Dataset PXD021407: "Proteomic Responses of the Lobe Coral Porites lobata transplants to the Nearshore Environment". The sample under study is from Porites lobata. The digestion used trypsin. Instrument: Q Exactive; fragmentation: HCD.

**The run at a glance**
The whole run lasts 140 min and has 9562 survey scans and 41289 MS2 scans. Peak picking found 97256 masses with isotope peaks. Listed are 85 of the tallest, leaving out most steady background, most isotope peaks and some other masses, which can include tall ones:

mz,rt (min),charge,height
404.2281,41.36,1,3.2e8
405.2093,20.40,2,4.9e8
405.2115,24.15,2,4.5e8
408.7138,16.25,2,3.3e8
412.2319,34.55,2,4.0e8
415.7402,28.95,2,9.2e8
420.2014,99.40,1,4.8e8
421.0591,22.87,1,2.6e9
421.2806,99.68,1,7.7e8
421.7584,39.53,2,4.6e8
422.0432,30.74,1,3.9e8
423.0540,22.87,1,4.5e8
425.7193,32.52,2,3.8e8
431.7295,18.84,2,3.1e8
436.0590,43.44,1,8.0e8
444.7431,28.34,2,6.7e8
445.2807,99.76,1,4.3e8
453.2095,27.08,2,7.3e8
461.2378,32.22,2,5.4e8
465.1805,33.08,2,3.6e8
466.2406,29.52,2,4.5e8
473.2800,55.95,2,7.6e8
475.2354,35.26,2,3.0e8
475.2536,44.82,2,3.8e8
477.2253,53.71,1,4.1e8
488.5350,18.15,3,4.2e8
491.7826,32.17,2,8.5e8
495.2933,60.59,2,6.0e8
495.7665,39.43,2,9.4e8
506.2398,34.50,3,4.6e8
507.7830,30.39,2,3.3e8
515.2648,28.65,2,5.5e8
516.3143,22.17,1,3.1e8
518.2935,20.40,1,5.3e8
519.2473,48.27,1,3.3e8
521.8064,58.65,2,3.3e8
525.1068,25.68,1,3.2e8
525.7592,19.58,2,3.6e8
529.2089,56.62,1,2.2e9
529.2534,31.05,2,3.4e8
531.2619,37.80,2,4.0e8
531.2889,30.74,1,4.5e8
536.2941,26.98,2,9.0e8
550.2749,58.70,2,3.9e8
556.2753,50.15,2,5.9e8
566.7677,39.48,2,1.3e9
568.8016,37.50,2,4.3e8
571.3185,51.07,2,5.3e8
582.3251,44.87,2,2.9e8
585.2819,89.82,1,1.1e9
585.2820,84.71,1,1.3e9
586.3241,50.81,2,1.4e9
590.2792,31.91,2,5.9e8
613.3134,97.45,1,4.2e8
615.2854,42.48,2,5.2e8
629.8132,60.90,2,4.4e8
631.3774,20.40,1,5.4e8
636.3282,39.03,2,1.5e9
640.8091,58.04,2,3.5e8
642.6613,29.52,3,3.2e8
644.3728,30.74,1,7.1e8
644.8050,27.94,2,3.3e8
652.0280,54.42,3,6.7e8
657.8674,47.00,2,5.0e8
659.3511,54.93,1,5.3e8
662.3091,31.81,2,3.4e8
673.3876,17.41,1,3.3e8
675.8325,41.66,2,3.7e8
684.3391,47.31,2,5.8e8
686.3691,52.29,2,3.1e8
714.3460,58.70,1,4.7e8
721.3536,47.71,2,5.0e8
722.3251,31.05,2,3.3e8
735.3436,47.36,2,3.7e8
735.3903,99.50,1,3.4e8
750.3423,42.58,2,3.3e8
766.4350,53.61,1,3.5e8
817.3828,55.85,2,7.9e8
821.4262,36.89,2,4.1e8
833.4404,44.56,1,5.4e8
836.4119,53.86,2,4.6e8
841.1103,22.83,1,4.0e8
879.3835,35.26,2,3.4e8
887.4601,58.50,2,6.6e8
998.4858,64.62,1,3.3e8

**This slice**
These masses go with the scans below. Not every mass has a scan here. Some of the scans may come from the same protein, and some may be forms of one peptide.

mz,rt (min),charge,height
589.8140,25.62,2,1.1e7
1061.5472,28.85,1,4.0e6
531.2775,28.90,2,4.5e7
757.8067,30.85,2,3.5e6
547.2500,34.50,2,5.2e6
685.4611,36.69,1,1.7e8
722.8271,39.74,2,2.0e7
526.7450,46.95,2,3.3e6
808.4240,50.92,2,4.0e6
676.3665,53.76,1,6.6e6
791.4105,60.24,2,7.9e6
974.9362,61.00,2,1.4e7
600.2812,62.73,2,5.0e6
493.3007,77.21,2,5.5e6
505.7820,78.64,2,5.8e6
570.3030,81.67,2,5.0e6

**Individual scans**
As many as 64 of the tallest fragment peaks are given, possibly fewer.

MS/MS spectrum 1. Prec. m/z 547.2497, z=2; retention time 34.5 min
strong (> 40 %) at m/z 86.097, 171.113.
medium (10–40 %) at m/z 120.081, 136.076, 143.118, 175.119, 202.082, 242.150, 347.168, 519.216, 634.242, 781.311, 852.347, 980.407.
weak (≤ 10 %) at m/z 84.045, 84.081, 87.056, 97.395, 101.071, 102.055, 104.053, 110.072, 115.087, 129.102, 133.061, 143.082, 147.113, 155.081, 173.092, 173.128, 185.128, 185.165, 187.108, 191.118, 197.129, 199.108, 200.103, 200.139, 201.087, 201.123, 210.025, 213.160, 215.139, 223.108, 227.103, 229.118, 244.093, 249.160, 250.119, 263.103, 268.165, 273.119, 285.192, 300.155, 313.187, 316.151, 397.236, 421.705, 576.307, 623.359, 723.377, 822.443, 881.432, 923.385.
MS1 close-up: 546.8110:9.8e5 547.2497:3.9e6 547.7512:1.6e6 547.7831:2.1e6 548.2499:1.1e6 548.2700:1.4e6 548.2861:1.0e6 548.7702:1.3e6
Marked peaks: imm L/I = 86.097 | internal-AA-CO = 115.087 | imm F = 120.081 | internal-AA = 143.082 | a2 = 143.118 | b2 = 171.113 | y1 = 175.119 | internal-GAA = 200.103 | b3 = 242.150 | internal-FD = 263.103 | y2-NH3 = 273.119 | a4 = 285.192 | b4 = 313.187 | y3 = 347.168 | y5 = 519.216 | y6 = 634.242 | y7 = 781.311 | y8 = 852.347 | y9 = 923.385 | y10 = 980.407
Candidate sequences:
1. IGAAFDGDGDR, probability 99%

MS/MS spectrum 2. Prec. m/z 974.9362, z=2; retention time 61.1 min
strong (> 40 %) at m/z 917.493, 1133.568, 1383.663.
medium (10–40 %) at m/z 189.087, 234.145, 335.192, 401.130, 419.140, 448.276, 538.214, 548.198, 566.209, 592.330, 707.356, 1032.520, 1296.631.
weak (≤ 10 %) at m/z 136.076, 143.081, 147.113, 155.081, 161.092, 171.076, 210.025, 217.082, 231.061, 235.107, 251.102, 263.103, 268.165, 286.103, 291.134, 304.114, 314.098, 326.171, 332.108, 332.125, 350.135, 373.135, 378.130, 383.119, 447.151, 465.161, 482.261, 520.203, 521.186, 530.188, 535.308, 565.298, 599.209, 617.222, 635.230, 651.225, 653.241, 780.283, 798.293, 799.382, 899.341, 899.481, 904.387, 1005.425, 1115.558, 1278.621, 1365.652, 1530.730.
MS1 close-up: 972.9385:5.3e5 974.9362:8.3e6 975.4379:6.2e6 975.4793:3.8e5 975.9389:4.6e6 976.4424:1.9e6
Marked peaks: imm Y = 136.076 | y1 = 147.113 | a2 = 161.092 | b2-H2O = 171.076 | b2 = 189.087 | internal-TD = 217.082 | internal-DD = 231.061 | y2 = 234.145 | internal-FS = 235.107 | internal-SY = 251.102 | internal-DF = 263.103 | b3-H2O = 286.103 | b3 = 304.114 | internal-TDD-H2O = 314.098 | internal-DPI = 326.171 | internal-TDD = 332.108 | internal-DFS-H2O = 332.125 | y3 = 335.192 | internal-DFS = 350.135 | internal-DDF = 378.130 | b4-H2O = 401.130 | b4 = 419.140 | y4 = 448.276 | internal-DDFS = 465.161 | y5 = 535.308 | a5 = 538.214 | b5-H2O = 548.198 | b5 = 566.209 | y6 = 592.330 | b6-H2O = 635.230 | b6 = 653.241 | y7 = 707.356 | b7-H2O = 798.293 | b8-H2O = 899.341 | y9-H2O = 899.481 | y9 = 917.493 | y10 = 1032.520 | y11-H2O = 1115.558 | y11 = 1133.568 | y12-H2O = 1278.621 | y12 = 1296.631 | y13-H2O = 1365.652 | y13 = 1383.663 | y14 = 1530.730
Candidate sequences:
1. STDDFSYTDPIDGSLTSK, probability 99%

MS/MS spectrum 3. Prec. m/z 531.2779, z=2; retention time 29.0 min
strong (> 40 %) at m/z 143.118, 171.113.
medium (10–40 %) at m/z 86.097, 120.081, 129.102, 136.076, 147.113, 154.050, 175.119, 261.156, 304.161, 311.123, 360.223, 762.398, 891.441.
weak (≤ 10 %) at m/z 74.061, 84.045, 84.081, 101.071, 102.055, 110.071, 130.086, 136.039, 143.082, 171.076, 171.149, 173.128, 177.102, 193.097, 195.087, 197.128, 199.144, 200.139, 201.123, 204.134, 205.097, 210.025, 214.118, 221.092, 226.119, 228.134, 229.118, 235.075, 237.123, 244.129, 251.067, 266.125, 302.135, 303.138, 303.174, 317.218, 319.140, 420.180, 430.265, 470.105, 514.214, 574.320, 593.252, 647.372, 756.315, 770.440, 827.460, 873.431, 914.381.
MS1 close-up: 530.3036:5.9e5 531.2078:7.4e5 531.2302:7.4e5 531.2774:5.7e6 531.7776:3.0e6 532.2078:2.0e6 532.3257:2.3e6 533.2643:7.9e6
Marked peaks: imm E-H2O = 84.045 | imm K-NH3 = 84.081 | imm L/I = 86.097 | imm E = 102.055 | y1-H2O = 129.102 | y1-NH3 = 130.086 | a2 = 143.118 | y1 = 147.113 | b2 = 171.113 | internal-SL-CO = 173.128 | internal-SL = 201.123 | internal-VN = 214.118 | internal-VE = 229.118 | y2-NH3 = 244.129 | y2 = 261.156 | y3 = 360.223 | y6 = 647.372 | y7 = 762.398 | y8-H2O = 873.431 | y8 = 891.441
Candidate sequences:
1. AVEDSSLVNK, probability 99%

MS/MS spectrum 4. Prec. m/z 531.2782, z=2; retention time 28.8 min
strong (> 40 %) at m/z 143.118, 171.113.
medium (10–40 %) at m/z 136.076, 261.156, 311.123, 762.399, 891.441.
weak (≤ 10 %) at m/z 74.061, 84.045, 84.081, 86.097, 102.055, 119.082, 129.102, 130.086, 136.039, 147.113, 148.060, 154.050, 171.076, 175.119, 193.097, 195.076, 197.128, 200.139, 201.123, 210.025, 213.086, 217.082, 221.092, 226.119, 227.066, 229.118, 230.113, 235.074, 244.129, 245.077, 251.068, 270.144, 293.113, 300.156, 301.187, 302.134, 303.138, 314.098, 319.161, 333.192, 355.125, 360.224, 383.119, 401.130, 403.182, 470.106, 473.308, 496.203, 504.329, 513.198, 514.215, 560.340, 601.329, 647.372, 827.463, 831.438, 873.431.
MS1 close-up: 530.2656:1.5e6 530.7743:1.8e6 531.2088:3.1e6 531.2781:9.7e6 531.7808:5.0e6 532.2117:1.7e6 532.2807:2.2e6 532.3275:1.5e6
The same precursor as scan 3 and at about the same time. The peaks in common include that scan's b2, y1, y2, y3, y6, y7 and y8.
Marked peaks: imm E-H2O = 84.045 | imm K-NH3 = 84.081 | imm L/I = 86.097 | imm E = 102.055 | y1-H2O = 129.102 | y1-NH3 = 130.086 | a2 = 143.118 | y1 = 147.113 | b2 = 171.113 | internal-SL = 201.123 | internal-ED-CO = 217.082 | internal-ED-H2O = 227.066 | internal-VE = 229.118 | y2-NH3 = 244.129 | internal-ED = 245.077 | y2 = 261.156 | b3 = 300.156 | y3 = 360.224 | internal-DSSL = 403.182 | y4 = 473.308 | y5 = 560.340 | y6 = 647.372 | y7 = 762.399 | y8-H2O = 873.431 | y8 = 891.441
Candidate sequences:
1. AVEDSSLVNK, probability 99%

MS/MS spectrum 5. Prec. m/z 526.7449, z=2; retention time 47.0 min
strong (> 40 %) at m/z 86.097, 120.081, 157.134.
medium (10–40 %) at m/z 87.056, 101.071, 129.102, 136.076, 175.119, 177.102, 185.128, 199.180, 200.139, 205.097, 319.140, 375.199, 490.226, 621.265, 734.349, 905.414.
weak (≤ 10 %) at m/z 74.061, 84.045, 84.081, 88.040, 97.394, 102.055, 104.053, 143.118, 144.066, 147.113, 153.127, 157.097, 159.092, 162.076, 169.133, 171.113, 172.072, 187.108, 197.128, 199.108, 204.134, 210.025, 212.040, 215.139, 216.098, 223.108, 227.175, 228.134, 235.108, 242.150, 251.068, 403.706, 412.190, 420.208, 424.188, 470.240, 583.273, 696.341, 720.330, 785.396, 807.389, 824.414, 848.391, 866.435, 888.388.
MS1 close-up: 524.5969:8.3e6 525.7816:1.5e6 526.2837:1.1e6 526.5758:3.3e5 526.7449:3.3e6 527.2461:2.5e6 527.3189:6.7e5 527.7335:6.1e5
Marked peaks: imm E-H2O = 84.045 | imm L/I = 86.097 | imm N = 87.056 | imm D = 88.040 | imm E = 102.055 | imm M = 104.053 | imm F = 120.081 | internal-GN = 172.072 | y1 = 175.119 | a2 = 177.102 | internal-NL-CO = 200.139 | b2 = 205.097 | internal-NL = 228.134 | b3 = 319.140 | y3 = 375.199 | y4 = 490.226 | y5 = 621.265 | y6 = 734.349 | y7 = 848.391 | y8-NH3 = 888.388 | y8 = 905.414
Candidate sequences:
1. FGNLMDAER, probability 99%

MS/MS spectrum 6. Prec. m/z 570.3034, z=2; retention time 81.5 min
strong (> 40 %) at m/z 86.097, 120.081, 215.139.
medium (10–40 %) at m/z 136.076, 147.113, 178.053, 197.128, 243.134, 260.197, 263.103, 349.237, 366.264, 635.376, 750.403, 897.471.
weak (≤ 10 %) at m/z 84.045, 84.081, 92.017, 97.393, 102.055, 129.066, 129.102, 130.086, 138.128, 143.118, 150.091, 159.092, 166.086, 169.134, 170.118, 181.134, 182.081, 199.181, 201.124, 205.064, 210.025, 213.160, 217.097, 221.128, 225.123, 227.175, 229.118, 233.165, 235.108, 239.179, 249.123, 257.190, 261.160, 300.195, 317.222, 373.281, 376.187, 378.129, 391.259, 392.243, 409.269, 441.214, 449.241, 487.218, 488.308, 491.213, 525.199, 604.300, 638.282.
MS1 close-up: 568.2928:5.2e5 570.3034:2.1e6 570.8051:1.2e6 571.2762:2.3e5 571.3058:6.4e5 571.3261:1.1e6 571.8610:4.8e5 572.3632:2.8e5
Marked peaks: imm E-H2O = 84.045 | imm K-NH3 = 84.081 | imm L/I = 86.097 | a1 = 102.055 | imm F = 120.081 | y1-H2O = 129.102 | y1-NH3 = 130.086 | y1 = 147.113 | internal-LL-CO = 199.181 | internal-DL-CO = 201.124 | a2 = 215.139 | b2-H2O = 225.123 | internal-LL = 227.175 | internal-DL = 229.118 | internal-IF-CO = 233.165 | internal-FD-CO = 235.108 | b2 = 243.134 | y2 = 260.197 | internal-IF = 261.160 | internal-FD = 263.103 | y3 = 373.281 | internal-IFD = 376.187 | internal-DFD = 378.129 | y7++ = 449.241 | b4-H2O = 487.218 | y4 = 488.308 | internal-DFDL = 491.213 | internal-FDFD = 525.199 | y5 = 635.376 | y6 = 750.403 | y7 = 897.471
Candidate sequences:
1. EIFDFDLLK, probability 99%

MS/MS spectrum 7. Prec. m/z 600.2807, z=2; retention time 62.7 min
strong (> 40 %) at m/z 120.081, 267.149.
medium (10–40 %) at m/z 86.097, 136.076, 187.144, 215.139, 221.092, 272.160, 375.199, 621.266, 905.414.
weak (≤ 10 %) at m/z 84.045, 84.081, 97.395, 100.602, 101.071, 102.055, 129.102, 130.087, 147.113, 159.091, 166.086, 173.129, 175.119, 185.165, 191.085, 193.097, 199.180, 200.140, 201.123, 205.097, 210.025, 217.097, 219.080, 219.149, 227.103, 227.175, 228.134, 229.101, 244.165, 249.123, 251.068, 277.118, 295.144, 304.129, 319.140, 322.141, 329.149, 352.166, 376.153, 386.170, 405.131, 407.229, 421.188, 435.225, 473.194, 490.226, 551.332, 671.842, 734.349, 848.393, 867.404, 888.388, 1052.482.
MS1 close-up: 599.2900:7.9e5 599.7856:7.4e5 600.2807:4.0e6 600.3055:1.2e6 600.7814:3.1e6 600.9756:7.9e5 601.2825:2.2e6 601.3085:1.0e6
Against scan 5, this peptide measures about 147.07 Da heavier. The peaks in common include that scan's y1, y3, y4, y5, y6, y7 and y8. Moved by the same mass: that scan's b2 to 352.166 (b3 here).
Marked peaks: imm E-H2O = 84.045 | imm L/I = 86.097 | imm E = 102.055 | imm F = 120.081 | y1 = 175.119 | internal-NL-CO = 200.140 | internal-FG = 205.097 | internal-NL = 228.134 | a2 = 267.149 | b2 = 295.144 | internal-FGN = 319.140 | b3 = 352.166 | y3 = 375.199 | y4-NH3 = 473.194 | y4 = 490.226 | y5 = 621.266 | y6 = 734.349 | y7 = 848.393 | y8-NH3 = 888.388 | y8 = 905.414 | y9 = 1052.482
Candidate sequences:
1. FFGNLMDAER, probability 99%

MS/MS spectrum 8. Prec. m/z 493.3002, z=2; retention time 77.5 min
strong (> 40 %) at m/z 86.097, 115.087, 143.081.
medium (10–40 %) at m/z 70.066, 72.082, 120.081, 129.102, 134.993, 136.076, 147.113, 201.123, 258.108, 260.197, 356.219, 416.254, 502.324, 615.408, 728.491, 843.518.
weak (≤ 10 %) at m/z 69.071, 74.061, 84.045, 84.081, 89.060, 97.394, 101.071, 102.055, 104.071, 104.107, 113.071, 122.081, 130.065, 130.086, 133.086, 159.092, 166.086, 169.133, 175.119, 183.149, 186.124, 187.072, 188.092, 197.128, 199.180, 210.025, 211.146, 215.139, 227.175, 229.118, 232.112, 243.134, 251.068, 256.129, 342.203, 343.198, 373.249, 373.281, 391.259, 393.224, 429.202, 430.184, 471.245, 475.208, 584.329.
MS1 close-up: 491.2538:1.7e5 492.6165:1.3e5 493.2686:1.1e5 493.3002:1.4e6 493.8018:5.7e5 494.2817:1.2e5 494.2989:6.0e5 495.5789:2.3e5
Marked peaks: imm E-H2O = 84.045 | imm K-NH3 = 84.081 | imm L/I = 86.097 | imm E = 102.055 | a2 = 115.087 | y1-H2O = 129.102 | y1-NH3 = 130.086 | b2 = 143.081 | y1 = 147.113 | internal-AD = 187.072 | internal-LL-CO = 199.180 | internal-DL-CO = 201.123 | internal-LE-CO = 215.139 | internal-LL = 227.175 | internal-DL = 229.118 | internal-LE = 243.134 | b3 = 258.108 | y2 = 260.197 | internal-DLL = 342.203 | internal-LLE = 356.219 | y3 = 373.281 | internal-DLLE = 471.245 | y4 = 502.324 | y5 = 615.408 | y6 = 728.491 | y7 = 843.518
Candidate sequences:
1. AADLLELLK, probability 99%

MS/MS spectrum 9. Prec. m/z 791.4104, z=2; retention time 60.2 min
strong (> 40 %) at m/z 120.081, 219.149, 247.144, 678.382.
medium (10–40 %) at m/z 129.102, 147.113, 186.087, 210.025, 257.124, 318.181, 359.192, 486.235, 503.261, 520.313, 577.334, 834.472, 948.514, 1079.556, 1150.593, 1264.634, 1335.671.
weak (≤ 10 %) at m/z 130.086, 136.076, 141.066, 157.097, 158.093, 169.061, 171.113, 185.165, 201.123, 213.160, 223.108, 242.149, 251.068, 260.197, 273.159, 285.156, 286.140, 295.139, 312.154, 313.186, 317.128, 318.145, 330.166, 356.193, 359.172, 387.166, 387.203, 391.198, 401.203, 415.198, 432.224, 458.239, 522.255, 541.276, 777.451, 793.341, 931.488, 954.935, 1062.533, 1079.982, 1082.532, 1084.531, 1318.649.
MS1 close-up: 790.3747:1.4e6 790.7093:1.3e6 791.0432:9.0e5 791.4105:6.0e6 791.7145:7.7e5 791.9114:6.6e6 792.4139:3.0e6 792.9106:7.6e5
Marked peaks: imm F = 120.081 | y1-H2O = 129.102 | y1-NH3 = 130.086 | imm Y = 136.076 | y1 = 147.113 | internal-GV = 157.097 | internal-AN-CO = 158.093 | internal-VA = 171.113 | internal-AN = 186.087 | internal-VT = 201.123 | a2 = 219.149 | b2 = 247.144 | internal-ANA = 257.124 | y2 = 260.197 | internal-VAN = 285.156 | internal-NAM = 317.128 | internal-GPY = 318.145 | b3 = 318.181 | internal-VANA = 356.193 | b4-NH3 = 415.198 | b4 = 432.224 | b5-NH3 = 486.235 | b5 = 503.261 | y4 = 520.313 | y5 = 577.334 | y6 = 678.382 | y7 = 777.451 | y8 = 834.472 | y9-NH3 = 931.488 | y9 = 948.514 | y10-NH3 = 1062.533 | y10 = 1079.556 | y11 = 1150.593 | y12 = 1264.634 | y13-NH3 = 1318.649 | y13 = 1335.671
Candidate sequences:
1. FVANAMNGVTGPYLK, probability 99%

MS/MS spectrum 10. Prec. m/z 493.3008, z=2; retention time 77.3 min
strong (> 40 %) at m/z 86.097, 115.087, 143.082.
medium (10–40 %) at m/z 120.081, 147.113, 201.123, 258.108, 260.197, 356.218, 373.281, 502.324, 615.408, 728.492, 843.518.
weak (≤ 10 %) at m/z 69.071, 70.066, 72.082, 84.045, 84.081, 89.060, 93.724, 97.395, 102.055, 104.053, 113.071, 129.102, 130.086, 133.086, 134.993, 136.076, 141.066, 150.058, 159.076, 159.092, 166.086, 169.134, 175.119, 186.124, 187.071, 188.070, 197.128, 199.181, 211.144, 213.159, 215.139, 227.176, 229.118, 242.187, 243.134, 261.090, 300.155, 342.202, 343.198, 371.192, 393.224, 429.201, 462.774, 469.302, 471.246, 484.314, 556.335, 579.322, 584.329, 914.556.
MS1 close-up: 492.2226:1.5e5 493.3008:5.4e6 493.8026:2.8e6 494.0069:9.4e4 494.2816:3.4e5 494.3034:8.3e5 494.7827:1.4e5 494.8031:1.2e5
Same precursor as scan 8 and at about the same time. The peaks in common include scan 8's b3, y1, y2, y3, y4, y5, y6 and y7.
Marked peaks: imm E-H2O = 84.045 | imm K-NH3 = 84.081 | imm L/I = 86.097 | imm E = 102.055 | a2 = 115.087 | y1-H2O = 129.102 | y1-NH3 = 130.086 | b2 = 143.082 | y1 = 147.113 | internal-AD-CO = 159.076 | internal-AD = 187.071 | internal-LL-CO = 199.181 | internal-DL-CO = 201.123 | internal-LE-CO = 215.139 | internal-LL = 227.176 | internal-DL = 229.118 | y2-H2O = 242.187 | internal-LE = 243.134 | b3 = 258.108 | y2 = 260.197 | internal-ADL = 300.155 | internal-DLL = 342.202 | a4 = 343.198 | internal-LLE = 356.218 | b4 = 371.192 | y3 = 373.281 | internal-LLEL = 469.302 | internal-DLLE = 471.246 | y4-H2O = 484.314 | y4 = 502.324 | y5 = 615.408 | y6 = 728.492 | y7 = 843.518 | y8 = 914.556
Candidate sequences:
1. AADLLELLK, probability 99%

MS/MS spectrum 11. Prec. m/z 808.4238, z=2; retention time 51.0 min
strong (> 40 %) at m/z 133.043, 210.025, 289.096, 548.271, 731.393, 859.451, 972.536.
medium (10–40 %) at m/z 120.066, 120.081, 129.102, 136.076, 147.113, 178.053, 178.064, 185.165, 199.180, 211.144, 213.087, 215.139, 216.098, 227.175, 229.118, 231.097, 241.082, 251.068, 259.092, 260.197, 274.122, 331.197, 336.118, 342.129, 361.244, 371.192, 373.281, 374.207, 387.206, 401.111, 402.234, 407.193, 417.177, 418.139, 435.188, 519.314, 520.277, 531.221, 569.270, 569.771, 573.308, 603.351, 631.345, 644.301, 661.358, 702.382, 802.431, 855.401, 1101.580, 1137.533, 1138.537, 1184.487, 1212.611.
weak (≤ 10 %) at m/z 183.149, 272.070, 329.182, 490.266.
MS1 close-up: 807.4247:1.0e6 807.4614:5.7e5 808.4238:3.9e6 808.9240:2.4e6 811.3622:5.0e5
Marked peaks: y1-H2O = 129.102 | imm C(cam) = 133.043 | y1 = 147.113 | a2 = 199.180 | b2 = 227.175 | y2 = 260.197 | y3 = 361.244 | internal-QEL = 371.192 | b3 = 387.206 | internal-C[Carbamidomethyl]QE = 418.139 | y5 = 519.314 | internal-LC[Carbamidomethyl]QE = 531.221 | b5 = 644.301 | y7 = 731.393 | y8 = 802.431 | y9 = 859.451 | y10 = 972.536 | y11 = 1101.580 | y12-NH3 = 1212.611
Candidate sequences:
1. ILC[Carbamidomethyl]QELGAPDSATLK, probability 99%

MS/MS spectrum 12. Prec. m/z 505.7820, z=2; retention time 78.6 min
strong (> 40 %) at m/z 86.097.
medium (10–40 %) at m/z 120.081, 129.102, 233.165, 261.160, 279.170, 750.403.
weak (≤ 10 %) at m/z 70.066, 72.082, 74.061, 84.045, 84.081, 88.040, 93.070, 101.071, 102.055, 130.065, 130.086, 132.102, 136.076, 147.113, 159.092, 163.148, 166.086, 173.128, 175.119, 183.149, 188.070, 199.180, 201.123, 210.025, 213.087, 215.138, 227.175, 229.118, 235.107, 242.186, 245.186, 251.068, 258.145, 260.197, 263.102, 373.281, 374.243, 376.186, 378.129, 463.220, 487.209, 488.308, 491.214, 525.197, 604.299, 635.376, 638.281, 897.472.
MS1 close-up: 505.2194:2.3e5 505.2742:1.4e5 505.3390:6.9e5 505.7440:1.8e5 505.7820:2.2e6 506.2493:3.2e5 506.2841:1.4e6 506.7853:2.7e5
Relative to scan 6, the neutral mass is about 129.04 Da lighter. Shared peaks include that scan's y1, y2, y3, y4, y5, y6 and y7.
Marked peaks: imm K-NH3 = 84.081 | imm L/I = 86.097 | imm D = 88.040 | imm F = 120.081 | y1-H2O = 129.102 | y1-NH3 = 130.086 | y1 = 147.113 | internal-LL-CO = 199.180 | internal-DL-CO = 201.123 | internal-LL = 227.175 | internal-DL = 229.118 | a2 = 233.165 | internal-FD-CO = 235.107 | y2-H2O = 242.186 | y2 = 260.197 | b2 = 261.160 | internal-FD = 263.102 | y3 = 373.281 | b3 = 376.186 | internal-DFD = 378.129 | y4 = 488.308 | internal-DFDL = 491.214 | internal-FDFD = 525.197 | y5 = 635.376 | b5 = 638.281 | y6 = 750.403 | y7 = 897.472
Candidate sequences:
1. IFDFDLLK, probability 99%

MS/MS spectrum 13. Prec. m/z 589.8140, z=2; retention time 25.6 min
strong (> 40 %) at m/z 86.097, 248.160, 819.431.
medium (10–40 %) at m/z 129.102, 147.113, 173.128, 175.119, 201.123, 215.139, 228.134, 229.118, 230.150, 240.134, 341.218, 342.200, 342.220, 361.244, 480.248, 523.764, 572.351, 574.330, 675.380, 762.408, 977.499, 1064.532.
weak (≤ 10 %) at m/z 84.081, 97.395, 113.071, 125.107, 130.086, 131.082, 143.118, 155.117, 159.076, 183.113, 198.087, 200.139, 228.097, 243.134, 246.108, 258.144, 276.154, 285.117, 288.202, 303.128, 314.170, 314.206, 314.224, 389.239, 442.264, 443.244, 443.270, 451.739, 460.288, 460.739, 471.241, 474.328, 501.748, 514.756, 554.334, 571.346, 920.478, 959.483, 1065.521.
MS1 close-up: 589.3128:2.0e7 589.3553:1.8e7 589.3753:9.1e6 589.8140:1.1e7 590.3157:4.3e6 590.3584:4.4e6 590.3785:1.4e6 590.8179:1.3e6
Marked peaks: imm L/I = 86.097 | internal-GT-CO = 131.082 | internal-GT = 159.076 | a2 = 173.128 | y1 = 175.119 | b2-H2O = 183.113 | b2 = 201.123 | internal-TI = 215.139 | internal-SGT-H2O = 228.097 | a3 = 230.150 | b3-H2O = 240.134 | internal-SGT = 246.108 | b3 = 258.144 | internal-STN-H2O = 285.117 | y2 = 288.202 | internal-STN = 303.128 | y9-H2O++ = 451.739 | y4 = 460.288 | y9++ = 460.739 | y10-H2O++ = 480.248 | y11-H2O++ = 523.764 | y5 = 574.330 | y6 = 675.380 | y7 = 762.408 | y8 = 819.431 | y9 = 920.478 | y10-H2O = 959.483 | y10 = 977.499 | y11 = 1064.532
Candidate sequences:
1. LSGTGSTNATIR via the M+1 peak, probability 99%

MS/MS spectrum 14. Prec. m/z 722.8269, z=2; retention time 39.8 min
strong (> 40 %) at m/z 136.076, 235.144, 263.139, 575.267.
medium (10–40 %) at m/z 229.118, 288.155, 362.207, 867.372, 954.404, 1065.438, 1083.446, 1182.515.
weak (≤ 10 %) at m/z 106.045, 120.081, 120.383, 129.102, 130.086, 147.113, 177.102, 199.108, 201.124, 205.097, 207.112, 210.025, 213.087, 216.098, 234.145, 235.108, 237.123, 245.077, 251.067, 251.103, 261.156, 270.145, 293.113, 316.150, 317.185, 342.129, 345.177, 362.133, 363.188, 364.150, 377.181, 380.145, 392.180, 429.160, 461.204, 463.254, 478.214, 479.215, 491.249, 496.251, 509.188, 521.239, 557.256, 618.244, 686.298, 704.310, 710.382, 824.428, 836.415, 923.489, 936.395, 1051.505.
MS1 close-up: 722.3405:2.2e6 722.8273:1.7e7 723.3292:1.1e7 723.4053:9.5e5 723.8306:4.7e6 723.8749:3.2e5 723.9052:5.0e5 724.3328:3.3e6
Marked peaks: y1-H2O = 129.102 | y1-NH3 = 130.086 | imm Y = 136.076 | y1 = 147.113 | internal-VE-CO = 201.124 | internal-PD = 213.087 | internal-VE = 229.118 | y2 = 234.145 | a2 = 235.144 | internal-DE = 245.077 | internal-SY = 251.103 | b2 = 263.139 | internal-YE = 293.113 | internal-VES = 316.150 | internal-EPD = 342.129 | y3-H2O = 345.177 | internal-ESY-H2O = 362.133 | b3 = 362.207 | y3 = 363.188 | internal-ESY = 380.145 | internal-YVE = 392.180 | internal-PDES = 429.160 | a4 = 463.254 | y4 = 478.214 | internal-YVES = 479.215 | b4 = 491.249 | internal-ESYE = 509.188 | y5-H2O = 557.256 | y5 = 575.267 | y6-H2O = 686.298 | y6 = 704.310 | y7 = 867.372 | y8-H2O = 936.395 | y8 = 954.404 | y9-H2O = 1065.438 | y9 = 1083.446 | y10 = 1182.515
Candidate sequences:
1. VYVESYEPDESK, probability 99%

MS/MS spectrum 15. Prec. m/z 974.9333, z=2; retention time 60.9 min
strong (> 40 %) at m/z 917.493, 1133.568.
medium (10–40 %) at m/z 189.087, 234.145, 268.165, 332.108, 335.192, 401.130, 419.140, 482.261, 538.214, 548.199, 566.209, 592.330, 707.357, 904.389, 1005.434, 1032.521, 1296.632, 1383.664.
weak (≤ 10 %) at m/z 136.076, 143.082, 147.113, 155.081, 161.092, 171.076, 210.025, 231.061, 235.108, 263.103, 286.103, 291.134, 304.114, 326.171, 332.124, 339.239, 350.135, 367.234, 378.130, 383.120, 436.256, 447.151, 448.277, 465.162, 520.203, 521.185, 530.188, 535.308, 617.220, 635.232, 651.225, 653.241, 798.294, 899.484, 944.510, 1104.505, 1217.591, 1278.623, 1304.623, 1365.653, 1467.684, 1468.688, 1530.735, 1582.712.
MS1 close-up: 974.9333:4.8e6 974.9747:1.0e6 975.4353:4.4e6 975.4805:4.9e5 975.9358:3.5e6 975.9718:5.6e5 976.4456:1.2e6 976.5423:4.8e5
Same precursor as scan 2 and at about the same time. Recurring here: that scan's y6, y7, y9, y10, y11, y12, y13 and y14.
Marked peaks: imm Y = 136.076 | y1 = 147.113 | a2 = 161.092 | b2-H2O = 171.076 | b2 = 189.087 | internal-DD = 231.061 | y2 = 234.145 | internal-FS = 235.108 | internal-DF = 263.103 | b3-H2O = 286.103 | b3 = 304.114 | internal-DPI = 326.171 | internal-TDD = 332.108 | internal-DFS-H2O = 332.124 | y3 = 335.192 | internal-DFS = 350.135 | internal-DDF = 378.130 | b4-H2O = 401.130 | b4 = 419.140 | y4 = 448.277 | internal-DDFS = 465.162 | y5 = 535.308 | a5 = 538.214 | b5-H2O = 548.199 | b5 = 566.209 | y6 = 592.330 | b6-H2O = 635.232 | b6 = 653.241 | y7 = 707.357 | b7-H2O = 798.294 | y9-H2O = 899.484 | y9 = 917.493 | y10 = 1032.521 | y11 = 1133.568 | y12-H2O = 1278.623 | y12 = 1296.632 | y13-H2O = 1365.653 | y13 = 1383.664 | y14 = 1530.735
Candidate sequences:
1. STDDFSYTDPIDGSLTSK, probability 99%

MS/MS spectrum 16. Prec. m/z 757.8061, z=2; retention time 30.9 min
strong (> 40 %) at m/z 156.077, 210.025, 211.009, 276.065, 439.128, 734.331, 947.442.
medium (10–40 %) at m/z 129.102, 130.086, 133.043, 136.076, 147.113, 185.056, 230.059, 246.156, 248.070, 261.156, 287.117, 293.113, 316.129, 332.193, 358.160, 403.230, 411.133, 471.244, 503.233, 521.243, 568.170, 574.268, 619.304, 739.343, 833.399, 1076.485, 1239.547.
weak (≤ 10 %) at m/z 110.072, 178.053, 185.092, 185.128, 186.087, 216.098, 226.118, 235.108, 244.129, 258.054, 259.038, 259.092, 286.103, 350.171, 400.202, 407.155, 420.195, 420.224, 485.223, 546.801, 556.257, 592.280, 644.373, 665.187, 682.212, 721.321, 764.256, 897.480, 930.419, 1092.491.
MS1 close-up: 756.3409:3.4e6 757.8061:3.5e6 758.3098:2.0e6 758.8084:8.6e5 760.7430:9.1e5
Marked peaks: y1-H2O = 129.102 | y1-NH3 = 130.086 | a1 = 133.043 | imm Y = 136.076 | y1 = 147.113 | internal-AN = 186.087 | y2-NH3 = 244.129 | a2 = 248.070 | b2-H2O = 258.054 | y2 = 261.156 | b2 = 276.065 | internal-YE = 293.113 | y3 = 332.193 | y4 = 403.230 | internal-YEN = 407.155 | a3 = 411.133 | b3 = 439.128 | b4 = 568.170 | y6 = 619.304 | b5-NH3 = 665.187 | b5 = 682.212 | y7 = 734.331 | b6-NH3 = 764.256 | y8 = 833.399 | y9-NH3 = 930.419 | y9 = 947.442 | y10 = 1076.485 | y11 = 1239.547
Candidate sequences:
1. C[Carbamidomethyl]DYENVDSEAANK, probability 99%

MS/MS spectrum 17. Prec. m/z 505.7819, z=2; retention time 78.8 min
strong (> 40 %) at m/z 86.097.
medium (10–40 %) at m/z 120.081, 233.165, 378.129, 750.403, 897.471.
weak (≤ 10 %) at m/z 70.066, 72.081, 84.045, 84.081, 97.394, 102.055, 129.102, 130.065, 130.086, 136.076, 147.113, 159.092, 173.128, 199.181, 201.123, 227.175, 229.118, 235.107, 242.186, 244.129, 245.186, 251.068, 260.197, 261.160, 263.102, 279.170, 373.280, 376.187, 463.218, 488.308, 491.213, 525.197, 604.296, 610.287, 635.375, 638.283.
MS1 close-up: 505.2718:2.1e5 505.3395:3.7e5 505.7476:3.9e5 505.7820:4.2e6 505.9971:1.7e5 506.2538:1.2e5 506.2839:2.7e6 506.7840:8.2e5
Same precursor as scan 12 and at about the same time. Shared peaks include that scan's b5, y1, y2, y3, y4, y5, y6 and y7.
Marked peaks: imm K-NH3 = 84.081 | imm L/I = 86.097 | imm F = 120.081 | y1-H2O = 129.102 | y1-NH3 = 130.086 | y1 = 147.113 | internal-LL-CO = 199.181 | internal-DL-CO = 201.123 | internal-LL = 227.175 | internal-DL = 229.118 | a2 = 233.165 | internal-FD-CO = 235.107 | y2-H2O = 242.186 | y2 = 260.197 | b2 = 261.160 | internal-FD = 263.102 | y3 = 373.280 | b3 = 376.187 | internal-DFD = 378.129 | y4 = 488.308 | internal-DFDL = 491.213 | internal-FDFD = 525.197 | a5 = 610.287 | y5 = 635.375 | b5 = 638.283 | y6 = 750.403 | y7 = 897.471
Candidate sequences:
1. IFDFDLLK, probability 99%

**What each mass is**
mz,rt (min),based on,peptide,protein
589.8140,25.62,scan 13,LSGTGSTNATIR via the M+1 peak,"phosphoglucomutase (alpha-D-glucose-1,6-bisphosphate-dependent) (A0ABN8P624)"
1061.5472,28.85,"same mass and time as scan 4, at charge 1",AVEDSSLVNK,"phosphoglucomutase (alpha-D-glucose-1,6-bisphosphate-dependent) (A0ABN8P624)"
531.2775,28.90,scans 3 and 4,AVEDSSLVNK,"phosphoglucomutase (alpha-D-glucose-1,6-bisphosphate-dependent) (A0ABN8P624)"
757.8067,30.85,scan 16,C[Carbamidomethyl]DYENVDSEAANK,"phosphoglucomutase (alpha-D-glucose-1,6-bisphosphate-dependent) (A0ABN8P624)"
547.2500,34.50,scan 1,IGAAFDGDGDR,"phosphoglucomutase (alpha-D-glucose-1,6-bisphosphate-dependent) (A0ABN8P624)"
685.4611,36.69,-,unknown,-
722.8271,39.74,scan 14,VYVESYEPDESK,"phosphoglucomutase (alpha-D-glucose-1,6-bisphosphate-dependent) (A0ABN8P624)"
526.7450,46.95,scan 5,FGNLMDAER,"phosphoglucomutase (alpha-D-glucose-1,6-bisphosphate-dependent) (A0ABN8P624)"
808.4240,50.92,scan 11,ILC[Carbamidomethyl]QELGAPDSATLK,"phosphoglucomutase (alpha-D-glucose-1,6-bisphosphate-dependent) (A0ABN8P624)"
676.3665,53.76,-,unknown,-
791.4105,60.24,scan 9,FVANAMNGVTGPYLK,"phosphoglucomutase (alpha-D-glucose-1,6-bisphosphate-dependent) (A0ABN8P624)"
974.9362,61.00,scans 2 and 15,STDDFSYTDPIDGSLTSK,"phosphoglucomutase (alpha-D-glucose-1,6-bisphosphate-dependent) (A0ABN8P624)"
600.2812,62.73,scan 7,FFGNLMDAER,"phosphoglucomutase (alpha-D-glucose-1,6-bisphosphate-dependent) (A0ABN8P624)"
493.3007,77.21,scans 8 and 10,AADLLELLK,"phosphoglucomutase (alpha-D-glucose-1,6-bisphosphate-dependent) (A0ABN8P624)"
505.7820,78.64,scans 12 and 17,IFDFDLLK,"phosphoglucomutase (alpha-D-glucose-1,6-bisphosphate-dependent) (A0ABN8P624)"
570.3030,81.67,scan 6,EIFDFDLLK,"phosphoglucomutase (alpha-D-glucose-1,6-bisphosphate-dependent) (A0ABN8P624)"

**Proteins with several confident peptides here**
- Scans 1, 2, 3, 4, 5, 6, 7, 8, 9, 10, 11, 12, 13, 14, 15, 16 and 17: 13 peptides of phosphoglucomutase (alpha-D-glucose-1,6-bisphosphate-dependent) (PLOB_00037735, A0ABN8P624). These scans cover residues 199-207, 221-235, 237-251, 270-278, 284-294, 362-371, 429-441, 449-458, 475-492 and 509-532 of its 567 residues.